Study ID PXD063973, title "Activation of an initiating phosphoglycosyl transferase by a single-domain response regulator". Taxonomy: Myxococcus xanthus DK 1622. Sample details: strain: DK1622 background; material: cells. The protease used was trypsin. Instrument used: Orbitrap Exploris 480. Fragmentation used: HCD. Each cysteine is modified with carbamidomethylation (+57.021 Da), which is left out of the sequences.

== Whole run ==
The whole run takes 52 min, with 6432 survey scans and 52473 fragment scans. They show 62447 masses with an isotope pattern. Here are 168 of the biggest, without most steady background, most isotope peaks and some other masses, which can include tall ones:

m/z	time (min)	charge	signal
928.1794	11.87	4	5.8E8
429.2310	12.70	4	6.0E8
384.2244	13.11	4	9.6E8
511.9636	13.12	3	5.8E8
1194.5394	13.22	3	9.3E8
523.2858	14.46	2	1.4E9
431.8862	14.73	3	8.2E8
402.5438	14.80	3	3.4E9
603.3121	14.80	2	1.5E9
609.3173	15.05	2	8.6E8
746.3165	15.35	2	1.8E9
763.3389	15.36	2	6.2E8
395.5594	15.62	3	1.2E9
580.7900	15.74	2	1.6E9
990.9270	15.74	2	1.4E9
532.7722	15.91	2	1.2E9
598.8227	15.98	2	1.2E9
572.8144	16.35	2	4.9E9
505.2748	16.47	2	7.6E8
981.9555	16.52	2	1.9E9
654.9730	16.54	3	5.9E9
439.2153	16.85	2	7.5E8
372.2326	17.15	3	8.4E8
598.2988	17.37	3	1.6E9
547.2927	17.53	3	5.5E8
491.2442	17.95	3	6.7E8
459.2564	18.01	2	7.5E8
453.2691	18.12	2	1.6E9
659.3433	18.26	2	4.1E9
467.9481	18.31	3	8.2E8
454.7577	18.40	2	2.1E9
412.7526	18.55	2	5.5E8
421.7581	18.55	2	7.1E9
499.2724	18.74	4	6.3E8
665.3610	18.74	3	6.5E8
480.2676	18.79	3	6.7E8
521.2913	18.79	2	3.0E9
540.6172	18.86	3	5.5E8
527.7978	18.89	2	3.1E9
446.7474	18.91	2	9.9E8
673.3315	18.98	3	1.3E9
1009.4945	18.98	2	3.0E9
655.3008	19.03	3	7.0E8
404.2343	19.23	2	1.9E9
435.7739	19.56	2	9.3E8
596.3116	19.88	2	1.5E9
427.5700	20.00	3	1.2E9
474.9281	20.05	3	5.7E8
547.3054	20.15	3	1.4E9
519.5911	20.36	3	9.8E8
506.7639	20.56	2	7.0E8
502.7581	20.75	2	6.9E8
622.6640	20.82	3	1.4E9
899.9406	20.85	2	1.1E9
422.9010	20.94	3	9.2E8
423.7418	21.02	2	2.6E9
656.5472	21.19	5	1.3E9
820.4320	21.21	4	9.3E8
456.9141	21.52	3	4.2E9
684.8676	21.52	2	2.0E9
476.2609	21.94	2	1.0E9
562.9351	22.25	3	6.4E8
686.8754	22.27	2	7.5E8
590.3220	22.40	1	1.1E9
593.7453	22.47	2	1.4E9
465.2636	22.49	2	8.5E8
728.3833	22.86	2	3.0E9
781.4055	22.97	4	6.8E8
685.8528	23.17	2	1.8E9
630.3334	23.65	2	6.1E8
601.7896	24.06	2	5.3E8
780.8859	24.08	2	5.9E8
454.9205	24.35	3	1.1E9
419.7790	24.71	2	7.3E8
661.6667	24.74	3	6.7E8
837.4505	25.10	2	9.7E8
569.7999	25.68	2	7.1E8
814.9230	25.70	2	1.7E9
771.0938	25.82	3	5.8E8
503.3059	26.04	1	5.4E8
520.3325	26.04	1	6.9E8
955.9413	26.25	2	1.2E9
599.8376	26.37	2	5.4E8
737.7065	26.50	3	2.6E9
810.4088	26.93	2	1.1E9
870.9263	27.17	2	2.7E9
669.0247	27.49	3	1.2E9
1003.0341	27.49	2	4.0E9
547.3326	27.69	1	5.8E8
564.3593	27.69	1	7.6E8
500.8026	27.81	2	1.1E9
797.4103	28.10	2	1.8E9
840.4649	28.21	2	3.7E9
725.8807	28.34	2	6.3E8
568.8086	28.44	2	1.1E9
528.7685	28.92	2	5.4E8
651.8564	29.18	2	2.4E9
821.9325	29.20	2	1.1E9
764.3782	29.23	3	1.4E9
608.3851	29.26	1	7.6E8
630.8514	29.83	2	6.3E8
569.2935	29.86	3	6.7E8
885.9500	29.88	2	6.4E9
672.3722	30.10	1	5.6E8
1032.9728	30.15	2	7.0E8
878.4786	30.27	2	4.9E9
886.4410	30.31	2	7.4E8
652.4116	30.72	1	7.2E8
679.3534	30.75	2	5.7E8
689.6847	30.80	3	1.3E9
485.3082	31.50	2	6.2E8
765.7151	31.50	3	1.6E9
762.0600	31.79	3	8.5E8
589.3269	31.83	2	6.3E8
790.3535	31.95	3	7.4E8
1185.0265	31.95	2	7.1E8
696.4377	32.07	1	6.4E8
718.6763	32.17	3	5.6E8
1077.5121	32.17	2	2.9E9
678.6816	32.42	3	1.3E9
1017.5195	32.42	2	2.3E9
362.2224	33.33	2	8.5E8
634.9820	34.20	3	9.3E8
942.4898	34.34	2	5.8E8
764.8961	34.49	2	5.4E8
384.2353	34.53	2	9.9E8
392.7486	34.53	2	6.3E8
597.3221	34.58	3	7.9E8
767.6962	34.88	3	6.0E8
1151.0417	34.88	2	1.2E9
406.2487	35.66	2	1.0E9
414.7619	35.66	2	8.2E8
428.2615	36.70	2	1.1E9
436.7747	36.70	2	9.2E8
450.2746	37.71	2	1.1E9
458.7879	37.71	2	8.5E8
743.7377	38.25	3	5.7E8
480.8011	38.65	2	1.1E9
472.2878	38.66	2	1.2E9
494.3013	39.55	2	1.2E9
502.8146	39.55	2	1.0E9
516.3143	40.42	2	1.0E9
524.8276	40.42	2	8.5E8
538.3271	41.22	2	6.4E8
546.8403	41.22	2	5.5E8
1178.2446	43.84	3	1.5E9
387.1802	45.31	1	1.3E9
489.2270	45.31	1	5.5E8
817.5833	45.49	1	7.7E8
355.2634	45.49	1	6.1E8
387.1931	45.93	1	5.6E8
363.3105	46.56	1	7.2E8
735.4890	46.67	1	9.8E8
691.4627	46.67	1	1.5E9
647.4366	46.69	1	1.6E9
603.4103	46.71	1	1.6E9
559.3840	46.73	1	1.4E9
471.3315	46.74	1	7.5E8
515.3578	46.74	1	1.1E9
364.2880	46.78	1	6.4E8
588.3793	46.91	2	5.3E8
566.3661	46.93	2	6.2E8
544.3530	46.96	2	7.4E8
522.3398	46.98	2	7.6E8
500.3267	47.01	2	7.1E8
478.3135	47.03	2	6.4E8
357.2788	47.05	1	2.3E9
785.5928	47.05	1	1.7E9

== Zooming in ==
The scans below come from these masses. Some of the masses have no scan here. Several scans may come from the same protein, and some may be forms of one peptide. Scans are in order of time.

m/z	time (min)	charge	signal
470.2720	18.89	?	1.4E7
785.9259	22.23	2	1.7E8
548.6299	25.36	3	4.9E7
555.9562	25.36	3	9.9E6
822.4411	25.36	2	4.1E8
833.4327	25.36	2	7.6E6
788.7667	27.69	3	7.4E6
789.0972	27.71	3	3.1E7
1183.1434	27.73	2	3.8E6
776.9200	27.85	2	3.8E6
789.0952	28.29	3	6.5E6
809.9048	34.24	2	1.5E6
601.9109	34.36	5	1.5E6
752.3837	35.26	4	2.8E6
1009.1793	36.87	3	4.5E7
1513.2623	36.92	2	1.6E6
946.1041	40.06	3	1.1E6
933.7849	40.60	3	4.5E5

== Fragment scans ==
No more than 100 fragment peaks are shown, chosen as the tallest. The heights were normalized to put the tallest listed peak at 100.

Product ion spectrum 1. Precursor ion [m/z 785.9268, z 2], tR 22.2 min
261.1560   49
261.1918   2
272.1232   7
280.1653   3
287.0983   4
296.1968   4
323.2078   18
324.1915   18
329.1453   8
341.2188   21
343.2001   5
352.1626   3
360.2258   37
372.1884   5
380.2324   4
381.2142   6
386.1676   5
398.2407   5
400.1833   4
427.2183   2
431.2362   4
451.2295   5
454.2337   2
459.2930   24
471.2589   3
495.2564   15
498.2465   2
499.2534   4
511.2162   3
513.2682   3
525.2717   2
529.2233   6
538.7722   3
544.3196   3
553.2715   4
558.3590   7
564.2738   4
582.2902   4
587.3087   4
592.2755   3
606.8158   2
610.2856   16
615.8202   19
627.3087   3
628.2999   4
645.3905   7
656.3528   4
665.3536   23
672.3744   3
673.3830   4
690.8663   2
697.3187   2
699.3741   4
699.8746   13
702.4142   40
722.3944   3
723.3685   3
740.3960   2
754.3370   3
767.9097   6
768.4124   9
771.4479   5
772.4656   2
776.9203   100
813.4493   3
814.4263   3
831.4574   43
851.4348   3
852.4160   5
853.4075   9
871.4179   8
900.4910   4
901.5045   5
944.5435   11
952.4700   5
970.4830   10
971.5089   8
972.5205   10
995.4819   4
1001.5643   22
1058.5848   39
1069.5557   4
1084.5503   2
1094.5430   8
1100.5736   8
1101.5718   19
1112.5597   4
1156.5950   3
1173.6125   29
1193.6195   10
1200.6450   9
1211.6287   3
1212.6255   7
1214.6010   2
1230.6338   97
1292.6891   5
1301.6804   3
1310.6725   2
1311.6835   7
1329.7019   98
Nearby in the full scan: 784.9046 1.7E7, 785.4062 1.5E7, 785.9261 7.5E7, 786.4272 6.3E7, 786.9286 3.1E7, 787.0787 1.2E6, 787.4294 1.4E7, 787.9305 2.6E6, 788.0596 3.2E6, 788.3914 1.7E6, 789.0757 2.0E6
Top hit: QIVGN(deam)GGLEGSVVVNK, 99%
Source protein: Chaperonin GroEL 2 (groEL2, Q1D2S1)
Matched peaks:
mz,ion
261.1560,y2
272.1232,int(VGN(deam))
287.0983,int(GN(deam)GG)
323.2078,b3-H2O
324.1915,b3-NH3
329.1453,int(VGN(deam)G)
341.2188,b3
343.2001,y3-NH3
360.2258,y3
380.2324,b4-H2O
381.2142,b4-NH3
398.2407,b4
459.2930,y4
495.2564,b5-H2O
513.2682,b5
558.3590,y5
587.3087,y12++
606.8158,y13-H2O++
610.2856,b7-NH3
615.8202,y13++
627.3087,b7
645.3905,y6
656.3528,y14-H2O++
665.3536,y14++
702.4142,y7
723.3685,b8-NH3
740.3960,b8
776.9203,prec-H2O++
813.4493,y8-H2O
814.4263,y8-NH3
831.4574,y8
851.4348,b9-H2O
852.4160,b9-NH3
944.5435,y9
995.4819,b11-H2O
1001.5643,y10
1058.5848,y11
1094.5430,b12-H2O
1112.5597,b12
1156.5950,y12-NH3
1173.6125,y12
1193.6195,b13-H2O
1211.6287,b13
1212.6255,y13-H2O
1230.6338,y13
1292.6891,b14-H2O
1311.6835,y14-H2O
1329.7019,y14

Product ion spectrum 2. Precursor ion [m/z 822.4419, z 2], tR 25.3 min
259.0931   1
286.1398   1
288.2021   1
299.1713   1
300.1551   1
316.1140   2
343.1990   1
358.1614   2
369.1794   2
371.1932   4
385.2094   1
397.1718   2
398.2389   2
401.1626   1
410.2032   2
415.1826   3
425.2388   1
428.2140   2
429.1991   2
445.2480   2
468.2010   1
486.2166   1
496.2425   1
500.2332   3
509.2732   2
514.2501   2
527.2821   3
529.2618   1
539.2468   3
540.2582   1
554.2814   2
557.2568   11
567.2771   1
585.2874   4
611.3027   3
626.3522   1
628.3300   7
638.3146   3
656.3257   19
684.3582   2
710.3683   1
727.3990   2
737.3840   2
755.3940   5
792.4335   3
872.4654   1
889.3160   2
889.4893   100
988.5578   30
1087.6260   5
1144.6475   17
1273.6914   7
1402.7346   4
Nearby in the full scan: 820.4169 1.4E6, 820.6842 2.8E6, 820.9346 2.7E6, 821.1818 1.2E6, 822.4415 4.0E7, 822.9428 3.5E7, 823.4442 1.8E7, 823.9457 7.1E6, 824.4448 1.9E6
Top hit: AAVEEGVVPGGGVAYIR, 99%
Source protein: Chaperonin GroEL 2 (groEL2, Q1D2S1)
Matched peaks:
mz,ion
259.0931,int(EE)
286.1398,int(EGV)
288.2021,y2
300.1551,int(AVE)
316.1140,int(EEG)
343.1990,a4
358.1614,int(VEE)
371.1932,b4
385.2094,int(EGVV)
415.1826,int(VEEG)
429.1991,int(AVEE)
445.2480,y9++
500.2332,b5
529.2618,a6
539.2468,b6-H2O
557.2568,b6
628.3300,a7
638.3146,b7-H2O
656.3257,b7
727.3990,a8
737.3840,b8-H2O
755.3940,b8
792.4335,y8
872.4654,y9-NH3
889.4893,y9
988.5578,y10
1087.6260,y11
1144.6475,y12
1273.6914,y13
1402.7346,y14

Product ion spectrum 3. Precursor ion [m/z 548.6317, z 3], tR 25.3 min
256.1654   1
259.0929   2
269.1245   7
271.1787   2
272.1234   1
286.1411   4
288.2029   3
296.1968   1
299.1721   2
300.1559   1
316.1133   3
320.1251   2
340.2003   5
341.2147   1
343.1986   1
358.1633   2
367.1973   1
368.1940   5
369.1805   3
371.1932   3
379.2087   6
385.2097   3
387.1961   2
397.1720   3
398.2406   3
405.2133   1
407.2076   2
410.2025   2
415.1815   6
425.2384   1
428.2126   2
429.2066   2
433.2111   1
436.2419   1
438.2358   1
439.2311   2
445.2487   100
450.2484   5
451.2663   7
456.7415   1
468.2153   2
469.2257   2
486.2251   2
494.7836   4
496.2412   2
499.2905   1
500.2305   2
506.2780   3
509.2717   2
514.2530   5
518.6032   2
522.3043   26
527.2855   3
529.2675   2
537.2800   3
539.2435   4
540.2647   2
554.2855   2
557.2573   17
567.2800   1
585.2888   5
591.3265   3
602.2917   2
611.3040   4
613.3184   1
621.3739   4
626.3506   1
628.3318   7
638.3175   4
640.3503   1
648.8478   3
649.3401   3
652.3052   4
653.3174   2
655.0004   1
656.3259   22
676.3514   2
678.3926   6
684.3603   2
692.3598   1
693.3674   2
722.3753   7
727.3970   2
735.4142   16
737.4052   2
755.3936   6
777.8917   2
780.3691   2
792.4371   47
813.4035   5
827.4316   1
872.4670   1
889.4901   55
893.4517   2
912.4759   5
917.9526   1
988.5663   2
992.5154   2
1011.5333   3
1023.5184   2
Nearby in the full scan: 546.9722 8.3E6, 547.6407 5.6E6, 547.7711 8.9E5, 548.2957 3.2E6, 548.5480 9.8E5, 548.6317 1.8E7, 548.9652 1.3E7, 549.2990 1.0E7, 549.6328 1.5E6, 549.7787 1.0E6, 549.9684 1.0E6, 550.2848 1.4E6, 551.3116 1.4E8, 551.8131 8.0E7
Same neutral mass as scan 2, in a different charge state and at about the same time. Recurring here: that scan's b6, b7, b8, y2, y8, y9, y9++ and y10.
Top hit: AAVEEGVVPGGGVAYIR, 99%
Source protein: Chaperonin GroEL 2 (groEL2, Q1D2S1)
Matched peaks:
mz,ion
256.1654,int(GVV)
259.0929,int(EE)
269.1245,int(PGGG)
271.1787,y2-NH3
286.1411,int(EGV)
288.2029,y2
296.1968,int(VVP)
300.1559,int(AVE)
316.1133,int(EEG)
343.1986,a4
358.1633,int(VEE)
368.1940,int(PGGGV)
371.1932,b4
385.2097,int(EGVV)
415.1815,int(VEEG)
439.2311,int(PGGGVA)
445.2487,y9++
451.2663,y3
494.7836,y10++
500.2305,b5
522.3043,y4
539.2435,b6-H2O
557.2573,b6
621.3739,y5
628.3318,a7
638.3175,b7-H2O
656.3259,b7
678.3926,y6
727.3970,a8
735.4142,y7
755.3936,b8
792.4371,y8
872.4670,y9-NH3
889.4901,y9
988.5663,y10
1023.5184,b12
Probably co-isolated: LLKDQNDEIKVLQDSAFGR [z=4] - y3 379.2087, y4 450.2484, y5 537.2800, y6 652.3052, y7 780.3691, b7 827.4316, y8 893.4517, y9 992.5154

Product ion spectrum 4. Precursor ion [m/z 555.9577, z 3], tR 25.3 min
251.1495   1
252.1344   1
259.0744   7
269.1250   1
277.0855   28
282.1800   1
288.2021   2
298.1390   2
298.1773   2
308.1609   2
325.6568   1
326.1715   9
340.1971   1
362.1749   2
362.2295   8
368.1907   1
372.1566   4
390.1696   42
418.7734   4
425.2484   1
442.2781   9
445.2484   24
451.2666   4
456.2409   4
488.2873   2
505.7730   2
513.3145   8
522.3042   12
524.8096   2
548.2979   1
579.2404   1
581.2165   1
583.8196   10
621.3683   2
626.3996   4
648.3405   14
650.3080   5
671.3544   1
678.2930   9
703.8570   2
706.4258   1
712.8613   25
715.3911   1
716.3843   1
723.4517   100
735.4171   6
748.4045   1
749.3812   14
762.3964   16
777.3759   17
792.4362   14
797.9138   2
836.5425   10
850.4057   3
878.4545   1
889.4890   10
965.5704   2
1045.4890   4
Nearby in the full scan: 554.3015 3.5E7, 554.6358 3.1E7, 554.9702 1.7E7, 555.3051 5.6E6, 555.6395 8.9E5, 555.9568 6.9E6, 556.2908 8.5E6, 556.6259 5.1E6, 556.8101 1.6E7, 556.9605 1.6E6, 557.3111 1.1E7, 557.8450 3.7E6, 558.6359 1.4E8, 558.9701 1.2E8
Compared with scan 3, the neutral mass is about 21.98 Da heavier. Shared peaks include scan 3's y2, y3, y4, y5, y7, y8, y9 and y9++. Moved by the same mass: that scan's b6 to 579.2404, b8 to 777.3759, b12 to 1045.4890.
Top hit: AAVEEGVVPGGGVAYIR and a sodium ion in place of a proton (+21.982 Da), position not fixed by the fragments, 90%
Source protein: Chaperonin GroEL 2 (groEL2, Q1D2S1)
Matched peaks:
mz,ion
269.1250,int(PGGG)
288.2021,y2
368.1907,int(PGGGV)
445.2484,y9++
451.2666,y3
522.3042,y4
579.2404,b6
621.3683,y5
648.3405,y13++
703.8570,y14-H2O++
712.8613,y14++
735.4171,y7
749.3812,a8
762.3964,y15++
777.3759,b8
792.4362,y8
797.9138,y16++
889.4890,y9
1045.4890,b12

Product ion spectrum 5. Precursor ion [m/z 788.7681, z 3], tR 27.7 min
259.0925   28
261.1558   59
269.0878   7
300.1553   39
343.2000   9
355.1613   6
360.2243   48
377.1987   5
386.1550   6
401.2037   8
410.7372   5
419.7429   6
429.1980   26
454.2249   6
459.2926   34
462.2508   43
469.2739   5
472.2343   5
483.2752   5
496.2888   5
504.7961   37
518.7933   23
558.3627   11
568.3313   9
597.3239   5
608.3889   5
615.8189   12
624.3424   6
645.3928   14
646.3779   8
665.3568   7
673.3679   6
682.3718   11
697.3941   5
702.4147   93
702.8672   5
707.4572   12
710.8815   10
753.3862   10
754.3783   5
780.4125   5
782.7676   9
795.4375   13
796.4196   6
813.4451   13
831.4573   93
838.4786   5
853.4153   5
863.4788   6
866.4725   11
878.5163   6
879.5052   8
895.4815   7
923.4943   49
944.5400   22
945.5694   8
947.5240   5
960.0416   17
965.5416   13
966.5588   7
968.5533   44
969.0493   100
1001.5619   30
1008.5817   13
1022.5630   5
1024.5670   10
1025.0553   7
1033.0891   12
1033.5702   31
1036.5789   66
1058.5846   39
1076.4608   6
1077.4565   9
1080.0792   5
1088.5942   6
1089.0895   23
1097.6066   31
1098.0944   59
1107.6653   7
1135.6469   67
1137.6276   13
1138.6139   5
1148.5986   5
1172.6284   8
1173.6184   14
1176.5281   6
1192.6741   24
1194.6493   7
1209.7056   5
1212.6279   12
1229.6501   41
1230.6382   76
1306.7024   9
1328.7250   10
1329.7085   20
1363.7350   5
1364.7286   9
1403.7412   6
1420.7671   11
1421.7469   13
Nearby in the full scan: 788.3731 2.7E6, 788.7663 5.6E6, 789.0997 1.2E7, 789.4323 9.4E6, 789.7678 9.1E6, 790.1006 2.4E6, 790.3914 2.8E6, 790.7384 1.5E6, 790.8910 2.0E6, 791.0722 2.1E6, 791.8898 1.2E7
Compared with scan 1, the neutral mass is about 793.44 Da heavier. Shared peaks include that scan's y4, y5, y6, y7, y8, y9, y10 and y11. Shifted by that mass: that scan's b5 to 1306.7024 (b12 here), b7 to 1420.7671 (b14 here).
Top hit: AVEEPLRQIVGNGGLEGSVVVNK, 99%
Source protein: Chaperonin GroEL 2 (groEL2, Q1D2S1)
Matched peaks:
mz,ion
259.0925,int(EE)
261.1558,y2
300.1553,b3
343.2000,y3-NH3
360.2243,y3
401.2037,a4
429.1980,b4
459.2926,y4
462.2508,b8++
496.2888,int(EPLR)
518.7933,b9++
558.3627,y5
568.3313,b10++
608.3889,int(PLRQI)
645.3928,y6
673.3679,b13-H2O++
682.3718,b13++
702.4147,y7
707.4572,int(PLRQIV)
710.8815,b14++
782.7676,prec-H2O+++
795.4375,b7
813.4451,y8-H2O
831.4573,y8
863.4788,y17++
923.4943,b8
944.5400,y9
960.0416,y19-NH3++
968.5533,y19++
969.0493,y19++ isotope
1001.5619,y10
1008.5817,a9
1024.5670,y20-NH3++
1036.5789,b9
1058.5846,y11
1088.5942,y21-H2O++
1089.0895,y21-NH3++
1135.6469,b10
1138.6139,y22-NH3++
1172.6284,y12
1192.6741,b11
1212.6279,y13-NH3
1229.6501,y13
1306.7024,b12
1328.7250,y14
1363.7350,b13
1403.7412,b14-NH3
1420.7671,b14

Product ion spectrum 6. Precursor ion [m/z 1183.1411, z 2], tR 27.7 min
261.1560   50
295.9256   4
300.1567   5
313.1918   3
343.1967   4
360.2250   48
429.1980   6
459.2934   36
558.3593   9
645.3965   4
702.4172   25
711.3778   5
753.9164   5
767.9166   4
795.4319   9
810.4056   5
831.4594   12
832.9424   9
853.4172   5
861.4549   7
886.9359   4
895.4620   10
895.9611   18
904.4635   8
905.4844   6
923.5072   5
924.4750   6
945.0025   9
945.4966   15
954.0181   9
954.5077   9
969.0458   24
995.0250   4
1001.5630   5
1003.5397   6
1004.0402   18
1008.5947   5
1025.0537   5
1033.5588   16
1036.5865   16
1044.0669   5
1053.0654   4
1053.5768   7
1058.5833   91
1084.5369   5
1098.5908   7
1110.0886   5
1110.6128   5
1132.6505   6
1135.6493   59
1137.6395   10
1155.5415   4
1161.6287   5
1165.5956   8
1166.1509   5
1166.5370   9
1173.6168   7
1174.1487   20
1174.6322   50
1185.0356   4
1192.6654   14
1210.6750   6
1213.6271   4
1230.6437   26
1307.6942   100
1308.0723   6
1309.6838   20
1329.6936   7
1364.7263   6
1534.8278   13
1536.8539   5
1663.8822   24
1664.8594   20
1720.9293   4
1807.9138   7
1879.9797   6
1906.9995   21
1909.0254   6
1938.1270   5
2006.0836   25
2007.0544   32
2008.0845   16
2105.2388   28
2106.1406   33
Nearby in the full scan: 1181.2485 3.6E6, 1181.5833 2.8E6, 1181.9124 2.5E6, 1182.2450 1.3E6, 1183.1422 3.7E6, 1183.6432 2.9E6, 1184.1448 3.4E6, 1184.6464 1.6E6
Compared with scan 5, this peptide measures about 0.99 Da heavier. Recurring here: that scan's y3, y4, y5, y6, y7, y8, y10 and y11. Shifted by that mass, divided by the ion's charge: scan 5's b12 to 1307.6942, b13 to 1364.7263, b14++ to 711.3778, y12 to 1173.6168, y13 to 1230.6437.
Top hit: AVEEPLRQIVGN(deam)GGLEGSVVVNK, 99%
Source protein: Chaperonin GroEL 2 (groEL2, Q1D2S1)
Matched peaks:
mz,ion
261.1560,y2
300.1567,b3
343.1967,y3-NH3
360.2250,y3
429.1980,b4
459.2934,y4
558.3593,y5
645.3965,y6
702.4172,y7
711.3778,b14++
767.9166,b15++
795.4319,b7
831.4594,y8
895.4620,b18-H2O++
895.9611,b18-NH3++
904.4635,b18++
905.4844,b8-H2O
923.5072,b8
945.0025,b19-H2O++
945.4966,b19-NH3++
969.0458,y19++
995.0250,b20-NH3++
1001.5630,y10
1003.5397,b20++
1025.0537,y20-NH3++
1033.5588,y20++
1036.5865,b9
1044.0669,b21-H2O++
1053.0654,b21++
1058.5833,y11
1110.0886,b22++
1135.6493,b10
1173.6168,y12
1174.1487,prec-H2O++
1174.6322,prec-NH3++
1192.6654,b11
1213.6271,y13-NH3
1230.6437,y13
1307.6942,b12
1329.6936,y14
1364.7263,b13
1534.8278,b15
1663.8822,b16
1807.9138,b18
1906.9995,b19
2006.0836,b20

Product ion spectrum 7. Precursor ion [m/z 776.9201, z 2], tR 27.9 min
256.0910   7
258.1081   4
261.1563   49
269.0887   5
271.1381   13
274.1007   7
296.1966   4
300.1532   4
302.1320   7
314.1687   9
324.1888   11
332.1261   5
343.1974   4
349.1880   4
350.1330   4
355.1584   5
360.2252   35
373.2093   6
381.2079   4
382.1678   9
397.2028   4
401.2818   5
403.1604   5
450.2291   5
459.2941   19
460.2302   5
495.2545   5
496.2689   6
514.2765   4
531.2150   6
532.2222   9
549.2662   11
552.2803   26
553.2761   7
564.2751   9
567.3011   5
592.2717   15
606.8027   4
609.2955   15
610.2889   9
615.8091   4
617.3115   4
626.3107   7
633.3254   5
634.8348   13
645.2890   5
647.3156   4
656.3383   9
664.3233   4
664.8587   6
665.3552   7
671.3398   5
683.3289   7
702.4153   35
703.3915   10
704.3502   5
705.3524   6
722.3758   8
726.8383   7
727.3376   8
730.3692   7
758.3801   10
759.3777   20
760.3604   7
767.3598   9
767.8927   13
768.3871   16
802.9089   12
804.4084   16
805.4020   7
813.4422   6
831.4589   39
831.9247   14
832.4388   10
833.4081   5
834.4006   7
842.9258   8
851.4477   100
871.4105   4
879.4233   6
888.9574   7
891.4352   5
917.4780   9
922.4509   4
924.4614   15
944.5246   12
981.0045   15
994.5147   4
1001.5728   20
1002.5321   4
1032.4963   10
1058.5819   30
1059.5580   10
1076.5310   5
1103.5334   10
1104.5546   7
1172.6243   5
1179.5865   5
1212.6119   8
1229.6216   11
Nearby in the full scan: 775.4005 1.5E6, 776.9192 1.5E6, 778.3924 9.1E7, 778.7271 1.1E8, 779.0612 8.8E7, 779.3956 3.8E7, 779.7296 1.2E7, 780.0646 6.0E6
Compared with scan 1, this peptide measures about 18.01 Da lighter. The peaks in common include scan 1's y2, y3, y4, y7, y8, y9, y10 and y11. Shifted by that mass: that scan's b5 to 495.2545, b7 to 609.2955, b8 to 722.3758.
Top hit: (pyro)-QIVGNGGLEGSVVVNK, 99%
Source protein: Chaperonin GroEL 2 (groEL2, Q1D2S1)
Matched peaks:
mz,ion
256.0910,int(EGS-H2O)
261.1563,y2
271.1381,int(VGN)
274.1007,int(EGS)
296.1966,a3
300.1532,int(GLE)
324.1888,b3
343.1974,y3-NH3
360.2252,y3
381.2079,b4
459.2941,y4
495.2545,b5
552.2803,b6
592.2717,b7-NH3
606.8027,y13-NH3++
609.2955,b7
656.3383,y14-NH3++
664.8587,y14++
665.3552,y14++ isotope
702.4153,y7
705.3524,b8-NH3
722.3758,b8
813.4422,y8-H2O
831.4589,y8
833.4081,b9-H2O
834.4006,b9-NH3
891.4352,b10-NH3
944.5246,y9
1001.5728,y10
1058.5819,y11
1076.5310,b12-H2O
1172.6243,y12
1212.6119,y13-NH3

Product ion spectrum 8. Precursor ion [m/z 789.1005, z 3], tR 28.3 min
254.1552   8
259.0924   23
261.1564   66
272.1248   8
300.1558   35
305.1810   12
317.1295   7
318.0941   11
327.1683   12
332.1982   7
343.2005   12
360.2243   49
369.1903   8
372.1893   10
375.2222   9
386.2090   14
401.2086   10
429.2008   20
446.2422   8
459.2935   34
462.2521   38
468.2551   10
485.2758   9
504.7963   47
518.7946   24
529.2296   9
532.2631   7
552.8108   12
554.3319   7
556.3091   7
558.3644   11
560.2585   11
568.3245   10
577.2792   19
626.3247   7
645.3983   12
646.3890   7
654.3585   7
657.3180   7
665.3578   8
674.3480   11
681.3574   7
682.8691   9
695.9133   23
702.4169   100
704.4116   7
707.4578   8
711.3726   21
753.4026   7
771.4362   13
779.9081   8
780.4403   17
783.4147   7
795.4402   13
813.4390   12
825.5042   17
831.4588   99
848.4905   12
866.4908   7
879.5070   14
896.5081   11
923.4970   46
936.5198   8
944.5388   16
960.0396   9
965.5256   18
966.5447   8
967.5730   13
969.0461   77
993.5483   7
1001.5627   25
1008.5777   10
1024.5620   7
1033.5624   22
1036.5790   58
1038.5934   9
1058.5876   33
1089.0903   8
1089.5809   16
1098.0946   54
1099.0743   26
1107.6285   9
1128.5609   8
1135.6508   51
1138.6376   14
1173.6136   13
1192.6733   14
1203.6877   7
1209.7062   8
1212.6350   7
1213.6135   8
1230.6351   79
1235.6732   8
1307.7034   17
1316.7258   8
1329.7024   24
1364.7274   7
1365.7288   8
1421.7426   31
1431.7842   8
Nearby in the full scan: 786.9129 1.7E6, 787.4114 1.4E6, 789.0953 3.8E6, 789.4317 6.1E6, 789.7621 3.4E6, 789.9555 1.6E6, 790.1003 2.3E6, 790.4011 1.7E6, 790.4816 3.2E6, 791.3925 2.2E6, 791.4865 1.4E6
Same neutral mass as scan 6, at another charge. Shared peaks include scan 6's y8, y10, y11, y12, y13, y14, y19++ and y20++.
Top hit: AVEEPLRQIVGN(deam)GGLEGSVVVNK, 90%
Source protein: Chaperonin GroEL 2 (groEL2, Q1D2S1)
Matched peaks:
mz,ion
259.0924,int(EE)
261.1564,y2
272.1248,int(VGN(deam))
300.1558,b3
343.2005,y3-NH3
360.2243,y3
429.2008,b4
459.2935,y4
462.2521,b8++
518.7946,b9++
558.3644,y5
568.3245,b10++
645.3983,y6
654.3585,b12++
665.3578,y14++
674.3480,b13-NH3++
682.8691,b13++
702.4169,y7
707.4578,int(PLRQIV)
711.3726,b14++
783.4147,prec-NH3+++
795.4402,b7
813.4390,y8-H2O
831.4588,y8
923.4970,b8
944.5388,y9
960.0396,y19-H2O++
969.0461,y19++
1001.5627,y10
1024.5620,y20-H2O++
1033.5624,y20++
1036.5790,b9
1058.5876,y11
1089.0903,y21-H2O++
1089.5809,y21-NH3++
1098.0946,y21++
1135.6508,b10
1173.6136,y12
1192.6733,b11
1212.6350,y13-H2O
1213.6135,y13-NH3
1230.6351,y13
1307.7034,b12
1329.7024,y14
1364.7274,b13
1365.7288,b13 isotope
1421.7426,b14

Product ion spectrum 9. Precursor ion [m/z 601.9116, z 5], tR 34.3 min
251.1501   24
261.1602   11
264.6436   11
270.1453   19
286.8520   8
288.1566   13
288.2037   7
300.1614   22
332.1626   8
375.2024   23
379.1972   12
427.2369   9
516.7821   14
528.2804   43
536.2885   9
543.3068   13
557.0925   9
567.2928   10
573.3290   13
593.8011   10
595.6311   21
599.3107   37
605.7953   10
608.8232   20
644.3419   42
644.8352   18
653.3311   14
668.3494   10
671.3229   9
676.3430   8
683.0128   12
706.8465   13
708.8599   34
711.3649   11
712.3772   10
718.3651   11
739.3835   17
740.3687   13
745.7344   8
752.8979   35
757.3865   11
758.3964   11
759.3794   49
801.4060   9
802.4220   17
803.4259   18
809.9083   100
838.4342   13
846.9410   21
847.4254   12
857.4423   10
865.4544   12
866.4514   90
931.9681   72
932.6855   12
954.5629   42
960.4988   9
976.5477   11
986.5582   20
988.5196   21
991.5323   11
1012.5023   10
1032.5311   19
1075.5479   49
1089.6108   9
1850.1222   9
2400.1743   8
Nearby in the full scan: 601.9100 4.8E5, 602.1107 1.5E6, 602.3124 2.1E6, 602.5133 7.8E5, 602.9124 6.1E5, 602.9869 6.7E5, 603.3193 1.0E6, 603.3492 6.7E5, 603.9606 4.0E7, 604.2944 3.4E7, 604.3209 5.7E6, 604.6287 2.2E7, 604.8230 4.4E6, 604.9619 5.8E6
Top hit: TALQNAASVSSLMLTTEAMVAERPKEEK, 90%
Source protein: Chaperonin GroEL 2 (groEL2, Q1D2S1)
Matched peaks:
mz,ion
270.1453,int(SSL-H2O)
288.1566,int(SSL)
332.1626,int(SLM)
528.2804,b5
543.3068,y9++
599.3107,b6
608.8232,y10++
644.3419,y11++
653.3311,b7-NH3
708.8599,y12++
739.3835,b8-H2O
740.3687,b8-NH3
757.3865,b8
759.3794,y13++
801.4060,y14-NH3++
809.9083,y14++
838.4342,b9-H2O
857.4423,y15-H2O++
866.4514,y15++
931.9681,y16++
988.5196,y17++
1012.5023,b11-H2O
1075.5479,y19++

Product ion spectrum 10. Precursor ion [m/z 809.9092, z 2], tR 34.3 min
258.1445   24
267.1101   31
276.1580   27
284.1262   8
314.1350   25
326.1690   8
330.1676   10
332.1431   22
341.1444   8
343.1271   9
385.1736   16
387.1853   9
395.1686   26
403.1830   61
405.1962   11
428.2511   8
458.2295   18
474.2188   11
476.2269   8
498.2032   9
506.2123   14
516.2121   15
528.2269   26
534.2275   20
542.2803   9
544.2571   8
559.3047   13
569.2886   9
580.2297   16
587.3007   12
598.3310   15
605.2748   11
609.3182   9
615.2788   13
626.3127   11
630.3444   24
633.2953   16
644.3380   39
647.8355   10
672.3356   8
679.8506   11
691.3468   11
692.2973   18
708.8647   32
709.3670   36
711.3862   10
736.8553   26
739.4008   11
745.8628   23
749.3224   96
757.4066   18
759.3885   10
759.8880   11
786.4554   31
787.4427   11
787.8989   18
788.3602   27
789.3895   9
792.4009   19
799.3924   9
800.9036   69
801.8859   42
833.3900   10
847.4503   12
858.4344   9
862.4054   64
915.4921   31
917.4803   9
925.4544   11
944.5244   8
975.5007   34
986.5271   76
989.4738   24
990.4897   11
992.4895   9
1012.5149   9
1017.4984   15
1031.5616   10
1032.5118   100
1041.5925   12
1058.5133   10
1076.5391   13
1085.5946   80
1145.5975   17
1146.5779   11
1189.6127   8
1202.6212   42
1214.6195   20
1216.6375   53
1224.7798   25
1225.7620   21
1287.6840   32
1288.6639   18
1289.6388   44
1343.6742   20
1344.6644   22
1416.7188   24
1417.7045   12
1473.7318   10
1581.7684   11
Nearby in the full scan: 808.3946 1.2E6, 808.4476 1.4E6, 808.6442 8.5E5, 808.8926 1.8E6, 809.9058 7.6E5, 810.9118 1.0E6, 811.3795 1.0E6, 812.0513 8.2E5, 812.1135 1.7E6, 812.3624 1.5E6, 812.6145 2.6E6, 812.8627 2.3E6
Relative to scan 9, this peptide measures about 1386.72 Da lighter. The peaks in common include scan 9's y11++, y12++ and y13++.
Top hit: TTEAMVAERPKEEK, 99%
Source protein: Chaperonin GroEL 2 (groEL2, Q1D2S1)
Matched peaks:
mz,ion
258.1445,y2-H2O
276.1580,y2
314.1350,b3-H2O
332.1431,b3
385.1736,b4-H2O
387.1853,y3-H2O
403.1830,b4
405.1962,y3
516.2121,b5-H2O
534.2275,b5
615.2788,b6-H2O
630.3444,y5
633.2953,b6
644.3380,y11++
672.3356,b12++
708.8647,y12++
709.3670,y12++ isotope
736.8553,b13++
759.3885,y13++
759.8880,y13++ isotope
786.4554,y6
800.9036,prec-H2O++
915.4921,y7
986.5271,y8
989.4738,b9
1085.5946,y9
1214.6195,b11
1216.6375,y10
1287.6840,y11
1343.6742,b12
1416.7188,y12

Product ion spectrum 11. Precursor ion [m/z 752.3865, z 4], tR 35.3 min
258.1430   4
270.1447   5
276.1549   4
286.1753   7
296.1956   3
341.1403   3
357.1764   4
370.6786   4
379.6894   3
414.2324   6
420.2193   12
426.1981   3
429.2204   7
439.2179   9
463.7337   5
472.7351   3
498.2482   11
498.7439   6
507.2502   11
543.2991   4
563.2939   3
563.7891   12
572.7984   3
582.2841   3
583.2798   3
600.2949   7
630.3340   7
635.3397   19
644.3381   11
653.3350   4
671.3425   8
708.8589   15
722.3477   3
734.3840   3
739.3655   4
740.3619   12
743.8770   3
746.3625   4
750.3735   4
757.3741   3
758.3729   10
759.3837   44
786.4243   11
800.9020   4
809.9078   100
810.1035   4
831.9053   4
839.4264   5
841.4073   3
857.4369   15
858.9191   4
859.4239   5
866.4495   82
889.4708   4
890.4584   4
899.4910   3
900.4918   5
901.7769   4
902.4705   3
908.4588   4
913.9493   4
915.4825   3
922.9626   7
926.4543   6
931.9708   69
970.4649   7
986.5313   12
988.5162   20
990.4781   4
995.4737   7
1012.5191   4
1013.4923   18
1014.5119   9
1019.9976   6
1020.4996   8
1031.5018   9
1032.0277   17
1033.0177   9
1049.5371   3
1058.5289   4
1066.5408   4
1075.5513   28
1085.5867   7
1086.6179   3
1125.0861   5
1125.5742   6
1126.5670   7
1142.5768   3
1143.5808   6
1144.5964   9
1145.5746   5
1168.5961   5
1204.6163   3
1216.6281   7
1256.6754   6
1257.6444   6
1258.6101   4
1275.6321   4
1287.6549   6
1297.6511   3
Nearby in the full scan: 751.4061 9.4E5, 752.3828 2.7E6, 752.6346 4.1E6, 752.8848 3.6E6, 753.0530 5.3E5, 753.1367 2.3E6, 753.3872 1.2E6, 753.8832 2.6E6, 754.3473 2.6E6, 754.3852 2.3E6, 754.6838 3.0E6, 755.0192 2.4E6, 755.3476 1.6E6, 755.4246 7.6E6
Against scan 9, the neutral mass is about 1.00 Da heavier. Shared peaks include that scan's y11++, y12++, y13++, y14++, y15++, y16++, y17++ and y19++. Shifted by that mass: scan 9's b6 to 600.2949, b8 to 758.3729.
Top hit: TALQN(deam)AASVSSLMLTTEAMVAERPKEEK, 95%
Source protein: Chaperonin GroEL 2 (groEL2, Q1D2S1)
Matched peaks:
mz,ion
258.1430,y2-H2O
276.1549,y2
286.1753,b3
357.1764,int(LQN(deam))
414.2324,b4
543.2991,y9++
582.2841,b6-H2O
583.2798,b6-NH3
600.2949,b6
630.3340,y5
635.3397,y11-H2O++
644.3381,y11++
653.3350,b7-H2O
671.3425,b7
708.8589,y12++
740.3619,b8-H2O
750.3735,y13-H2O++
758.3729,b8
759.3837,y13++
800.9020,y14-H2O++
809.9078,y14++
839.4264,b9-H2O
857.4369,b9
866.4495,y15++
915.4825,y7
922.9626,y16-H2O++
926.4543,b10-H2O
931.9708,y16++
986.5313,y8
988.5162,y17++
1013.4923,b11-H2O
1031.5018,b11
1032.0277,y18++
1066.5408,y19-H2O++
1075.5513,y19++
1085.5867,y9
1125.0861,y20++
1126.5670,b12-H2O
1144.5964,b12
1168.5961,y21++
1216.6281,y10
1258.6101,b13-NH3
1275.6321,b13
1287.6549,y11

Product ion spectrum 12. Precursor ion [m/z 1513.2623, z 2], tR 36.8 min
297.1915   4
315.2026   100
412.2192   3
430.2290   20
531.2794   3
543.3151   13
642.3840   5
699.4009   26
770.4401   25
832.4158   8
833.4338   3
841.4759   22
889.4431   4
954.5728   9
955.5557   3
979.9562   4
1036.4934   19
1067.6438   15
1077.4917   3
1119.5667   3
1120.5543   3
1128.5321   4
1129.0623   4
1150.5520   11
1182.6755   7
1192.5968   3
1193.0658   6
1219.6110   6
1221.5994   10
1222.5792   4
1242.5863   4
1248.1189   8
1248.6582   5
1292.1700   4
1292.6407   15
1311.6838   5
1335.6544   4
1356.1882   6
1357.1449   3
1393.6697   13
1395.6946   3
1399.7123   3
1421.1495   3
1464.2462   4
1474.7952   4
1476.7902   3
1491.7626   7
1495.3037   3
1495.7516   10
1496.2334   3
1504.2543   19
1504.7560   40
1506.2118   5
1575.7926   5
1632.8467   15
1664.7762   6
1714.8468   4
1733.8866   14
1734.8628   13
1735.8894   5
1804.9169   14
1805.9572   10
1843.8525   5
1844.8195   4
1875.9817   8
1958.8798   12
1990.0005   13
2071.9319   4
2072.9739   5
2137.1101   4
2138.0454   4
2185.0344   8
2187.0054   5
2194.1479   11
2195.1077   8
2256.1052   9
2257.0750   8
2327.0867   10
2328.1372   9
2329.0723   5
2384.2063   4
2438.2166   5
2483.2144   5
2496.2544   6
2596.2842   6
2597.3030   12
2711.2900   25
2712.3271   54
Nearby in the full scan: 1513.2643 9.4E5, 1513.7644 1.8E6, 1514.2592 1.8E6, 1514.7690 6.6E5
Top hit: VKESSGPFGFNAATGTYEDLLAAGVIDPAK, 99%
Source protein: Chaperonin GroEL 2 (groEL2, Q1D2S1)
Matched peaks:
mz,ion
297.1915,y3-H2O
315.2026,y3
412.2192,y4-H2O
430.2290,y4
531.2794,b5
543.3151,y5
642.3840,y6
699.4009,y7
770.4401,y8
832.4158,b8
841.4759,y9
889.4431,b9
954.5728,y10
979.9562,b19++
1036.4934,b10
1067.6438,y11
1128.5321,b22++
1150.5520,b11
1182.6755,y12
1192.5968,b24++
1219.6110,y24++
1221.5994,b12
1248.1189,y25++
1292.6407,b13
1356.1882,b27++
1393.6697,b14
1395.6946,b28-H2O++
1474.7952,y14
1504.2543,prec-H2O++
1504.7560,prec-NH3++
1632.8467,y16
1733.8866,y17
1804.9169,y18
1843.8525,b18
1875.9817,y19
1958.8798,b19
1990.0005,y20
2071.9319,b20
2137.1101,y21
2185.0344,b21
2256.1052,b22
2327.0867,b23
2438.2166,y24
2483.2144,b25
2596.2842,b26
2597.3030,b26 isotope
2711.2900,b27

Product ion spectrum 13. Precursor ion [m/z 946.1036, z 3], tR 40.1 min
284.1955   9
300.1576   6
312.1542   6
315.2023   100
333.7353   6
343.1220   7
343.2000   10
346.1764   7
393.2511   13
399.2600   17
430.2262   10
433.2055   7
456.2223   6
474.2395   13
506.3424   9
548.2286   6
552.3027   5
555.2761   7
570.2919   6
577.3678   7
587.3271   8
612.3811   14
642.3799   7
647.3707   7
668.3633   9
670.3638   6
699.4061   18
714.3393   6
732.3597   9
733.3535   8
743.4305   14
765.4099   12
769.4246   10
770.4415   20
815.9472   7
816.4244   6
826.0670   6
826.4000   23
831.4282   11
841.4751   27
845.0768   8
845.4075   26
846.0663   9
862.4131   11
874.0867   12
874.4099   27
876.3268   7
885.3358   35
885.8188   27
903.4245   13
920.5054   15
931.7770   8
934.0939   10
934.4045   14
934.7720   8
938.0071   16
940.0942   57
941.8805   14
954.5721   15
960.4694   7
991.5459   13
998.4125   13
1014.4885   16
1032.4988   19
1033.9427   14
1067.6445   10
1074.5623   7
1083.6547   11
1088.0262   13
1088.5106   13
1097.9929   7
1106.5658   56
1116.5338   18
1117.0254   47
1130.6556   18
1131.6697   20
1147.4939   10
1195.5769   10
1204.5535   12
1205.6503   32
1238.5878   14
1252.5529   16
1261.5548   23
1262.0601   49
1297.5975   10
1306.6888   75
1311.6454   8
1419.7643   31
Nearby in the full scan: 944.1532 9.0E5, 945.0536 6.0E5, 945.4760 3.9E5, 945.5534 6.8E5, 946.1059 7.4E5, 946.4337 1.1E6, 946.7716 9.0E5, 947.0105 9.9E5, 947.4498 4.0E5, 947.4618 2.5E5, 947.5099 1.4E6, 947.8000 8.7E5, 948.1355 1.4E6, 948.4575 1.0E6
Top hit: ESSGPFGFNAATGTYEDLLAAGVIDPAK and a calcium ion in place of two protons (+37.947 Da), position not fixed by the fragments, 40%
Source protein: Chaperonin GroEL 2 (groEL2, Q1D2S1), if the peptide is right
Matched peaks:
mz,ion
315.2023,y3
343.1220,b4-H2O
430.2262,y4
642.3799,y6
699.4061,y7
770.4415,y8
841.4751,y9
940.0942,prec-H2O+++
954.5721,y10
1014.4885,y20++
1067.6445,y11
1088.0262,y21++
1116.5338,y22++
1238.5878,y24++

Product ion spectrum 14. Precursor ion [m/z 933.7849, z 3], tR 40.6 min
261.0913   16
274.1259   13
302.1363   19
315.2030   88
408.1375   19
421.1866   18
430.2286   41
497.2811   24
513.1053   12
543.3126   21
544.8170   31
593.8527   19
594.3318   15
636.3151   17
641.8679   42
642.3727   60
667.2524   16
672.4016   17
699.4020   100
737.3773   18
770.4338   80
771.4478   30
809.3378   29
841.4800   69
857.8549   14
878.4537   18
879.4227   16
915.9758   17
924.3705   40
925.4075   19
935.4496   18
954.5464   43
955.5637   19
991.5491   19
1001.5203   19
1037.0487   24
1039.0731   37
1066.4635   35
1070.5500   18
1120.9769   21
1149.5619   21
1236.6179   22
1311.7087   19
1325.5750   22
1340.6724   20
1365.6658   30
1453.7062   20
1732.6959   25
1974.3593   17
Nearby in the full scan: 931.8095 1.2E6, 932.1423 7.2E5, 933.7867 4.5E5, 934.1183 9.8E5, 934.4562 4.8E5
Compared with scan 12, the neutral mass is about 226.18 Da lighter. Recurring here: scan 12's y3, y4, y5, y6, y7, y8 and y9. Moved by the same mass: that scan's b11 to 924.3705 (b9 here), b13 to 1066.4635 (b11 here), b19 to 1732.6959 (b17 here).
Top hit: ESSGPFGFN(deam)AATGTYEDLLAAGVIDPAK, 90%
Source protein: Chaperonin GroEL 2 (groEL2, Q1D2S1)
Matched peaks:
mz,ion
315.2030,y3
408.1375,int(YED)
430.2286,y4
543.3126,y5
642.3727,y6
699.4020,y7
770.4338,y8
809.3378,b8
841.4800,y9
924.3705,b9
954.5464,y10
1066.4635,b11
1311.7087,y13
1325.5750,b14
1732.6959,b17

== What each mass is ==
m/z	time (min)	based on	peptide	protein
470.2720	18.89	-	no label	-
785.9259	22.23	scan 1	QIVGN(deam)GGLEGSVVVNK	groEL2
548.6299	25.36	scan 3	AAVEEGVVPGGGVAYIR	groEL2
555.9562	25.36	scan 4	AAVEEGVVPGGGVAYIR + a sodium ion in place of a proton (+21.982 Da) (site open)	groEL2
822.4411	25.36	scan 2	AAVEEGVVPGGGVAYIR	groEL2
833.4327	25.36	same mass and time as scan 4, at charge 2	AAVEEGVVPGGGVAYIR and a sodium ion in place of a proton (+21.982 Da), position not fixed by the fragments	groEL2
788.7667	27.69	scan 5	AVEEPLRQIVGNGGLEGSVVVNK	groEL2
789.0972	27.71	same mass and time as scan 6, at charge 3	AVEEPLRQIVGN(deam)GGLEGSVVVNK	groEL2
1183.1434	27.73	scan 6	AVEEPLRQIVGN(deam)GGLEGSVVVNK	groEL2
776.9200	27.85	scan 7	(pyro)-QIVGNGGLEGSVVVNK	groEL2
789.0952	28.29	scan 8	AVEEPLRQIVGN(deam)GGLEGSVVVNK	groEL2
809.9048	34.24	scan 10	TTEAMVAERPKEEK	groEL2
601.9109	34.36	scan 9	TALQNAASVSSLMLTTEAMVAERPKEEK	groEL2
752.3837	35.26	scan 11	TALQN(deam)AASVSSLMLTTEAMVAERPKEEK	groEL2
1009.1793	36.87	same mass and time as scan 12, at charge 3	VKESSGPFGFNAATGTYEDLLAAGVIDPAK	groEL2
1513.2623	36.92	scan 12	VKESSGPFGFNAATGTYEDLLAAGVIDPAK	groEL2
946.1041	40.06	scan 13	ESSGPFGFNAATGTYEDLLAAGVIDPAK with a calcium ion in place of two protons (+37.947 Da); the site is not settled (only a guess)	groEL2, if the peptide is right
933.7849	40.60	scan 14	ESSGPFGFN(deam)AATGTYEDLLAAGVIDPAK	groEL2

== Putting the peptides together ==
- Scans 1, 2, 3, 4, 5, 6, 7, 8, 9, 10, 11, 12 and 14: 7 peptides of Chaperonin GroEL 2 (groEL2, Q1D2S1). These scans cover residues 404-420, 444-496 and 500-527 of its 549 residues. Scan 13 may belong here too.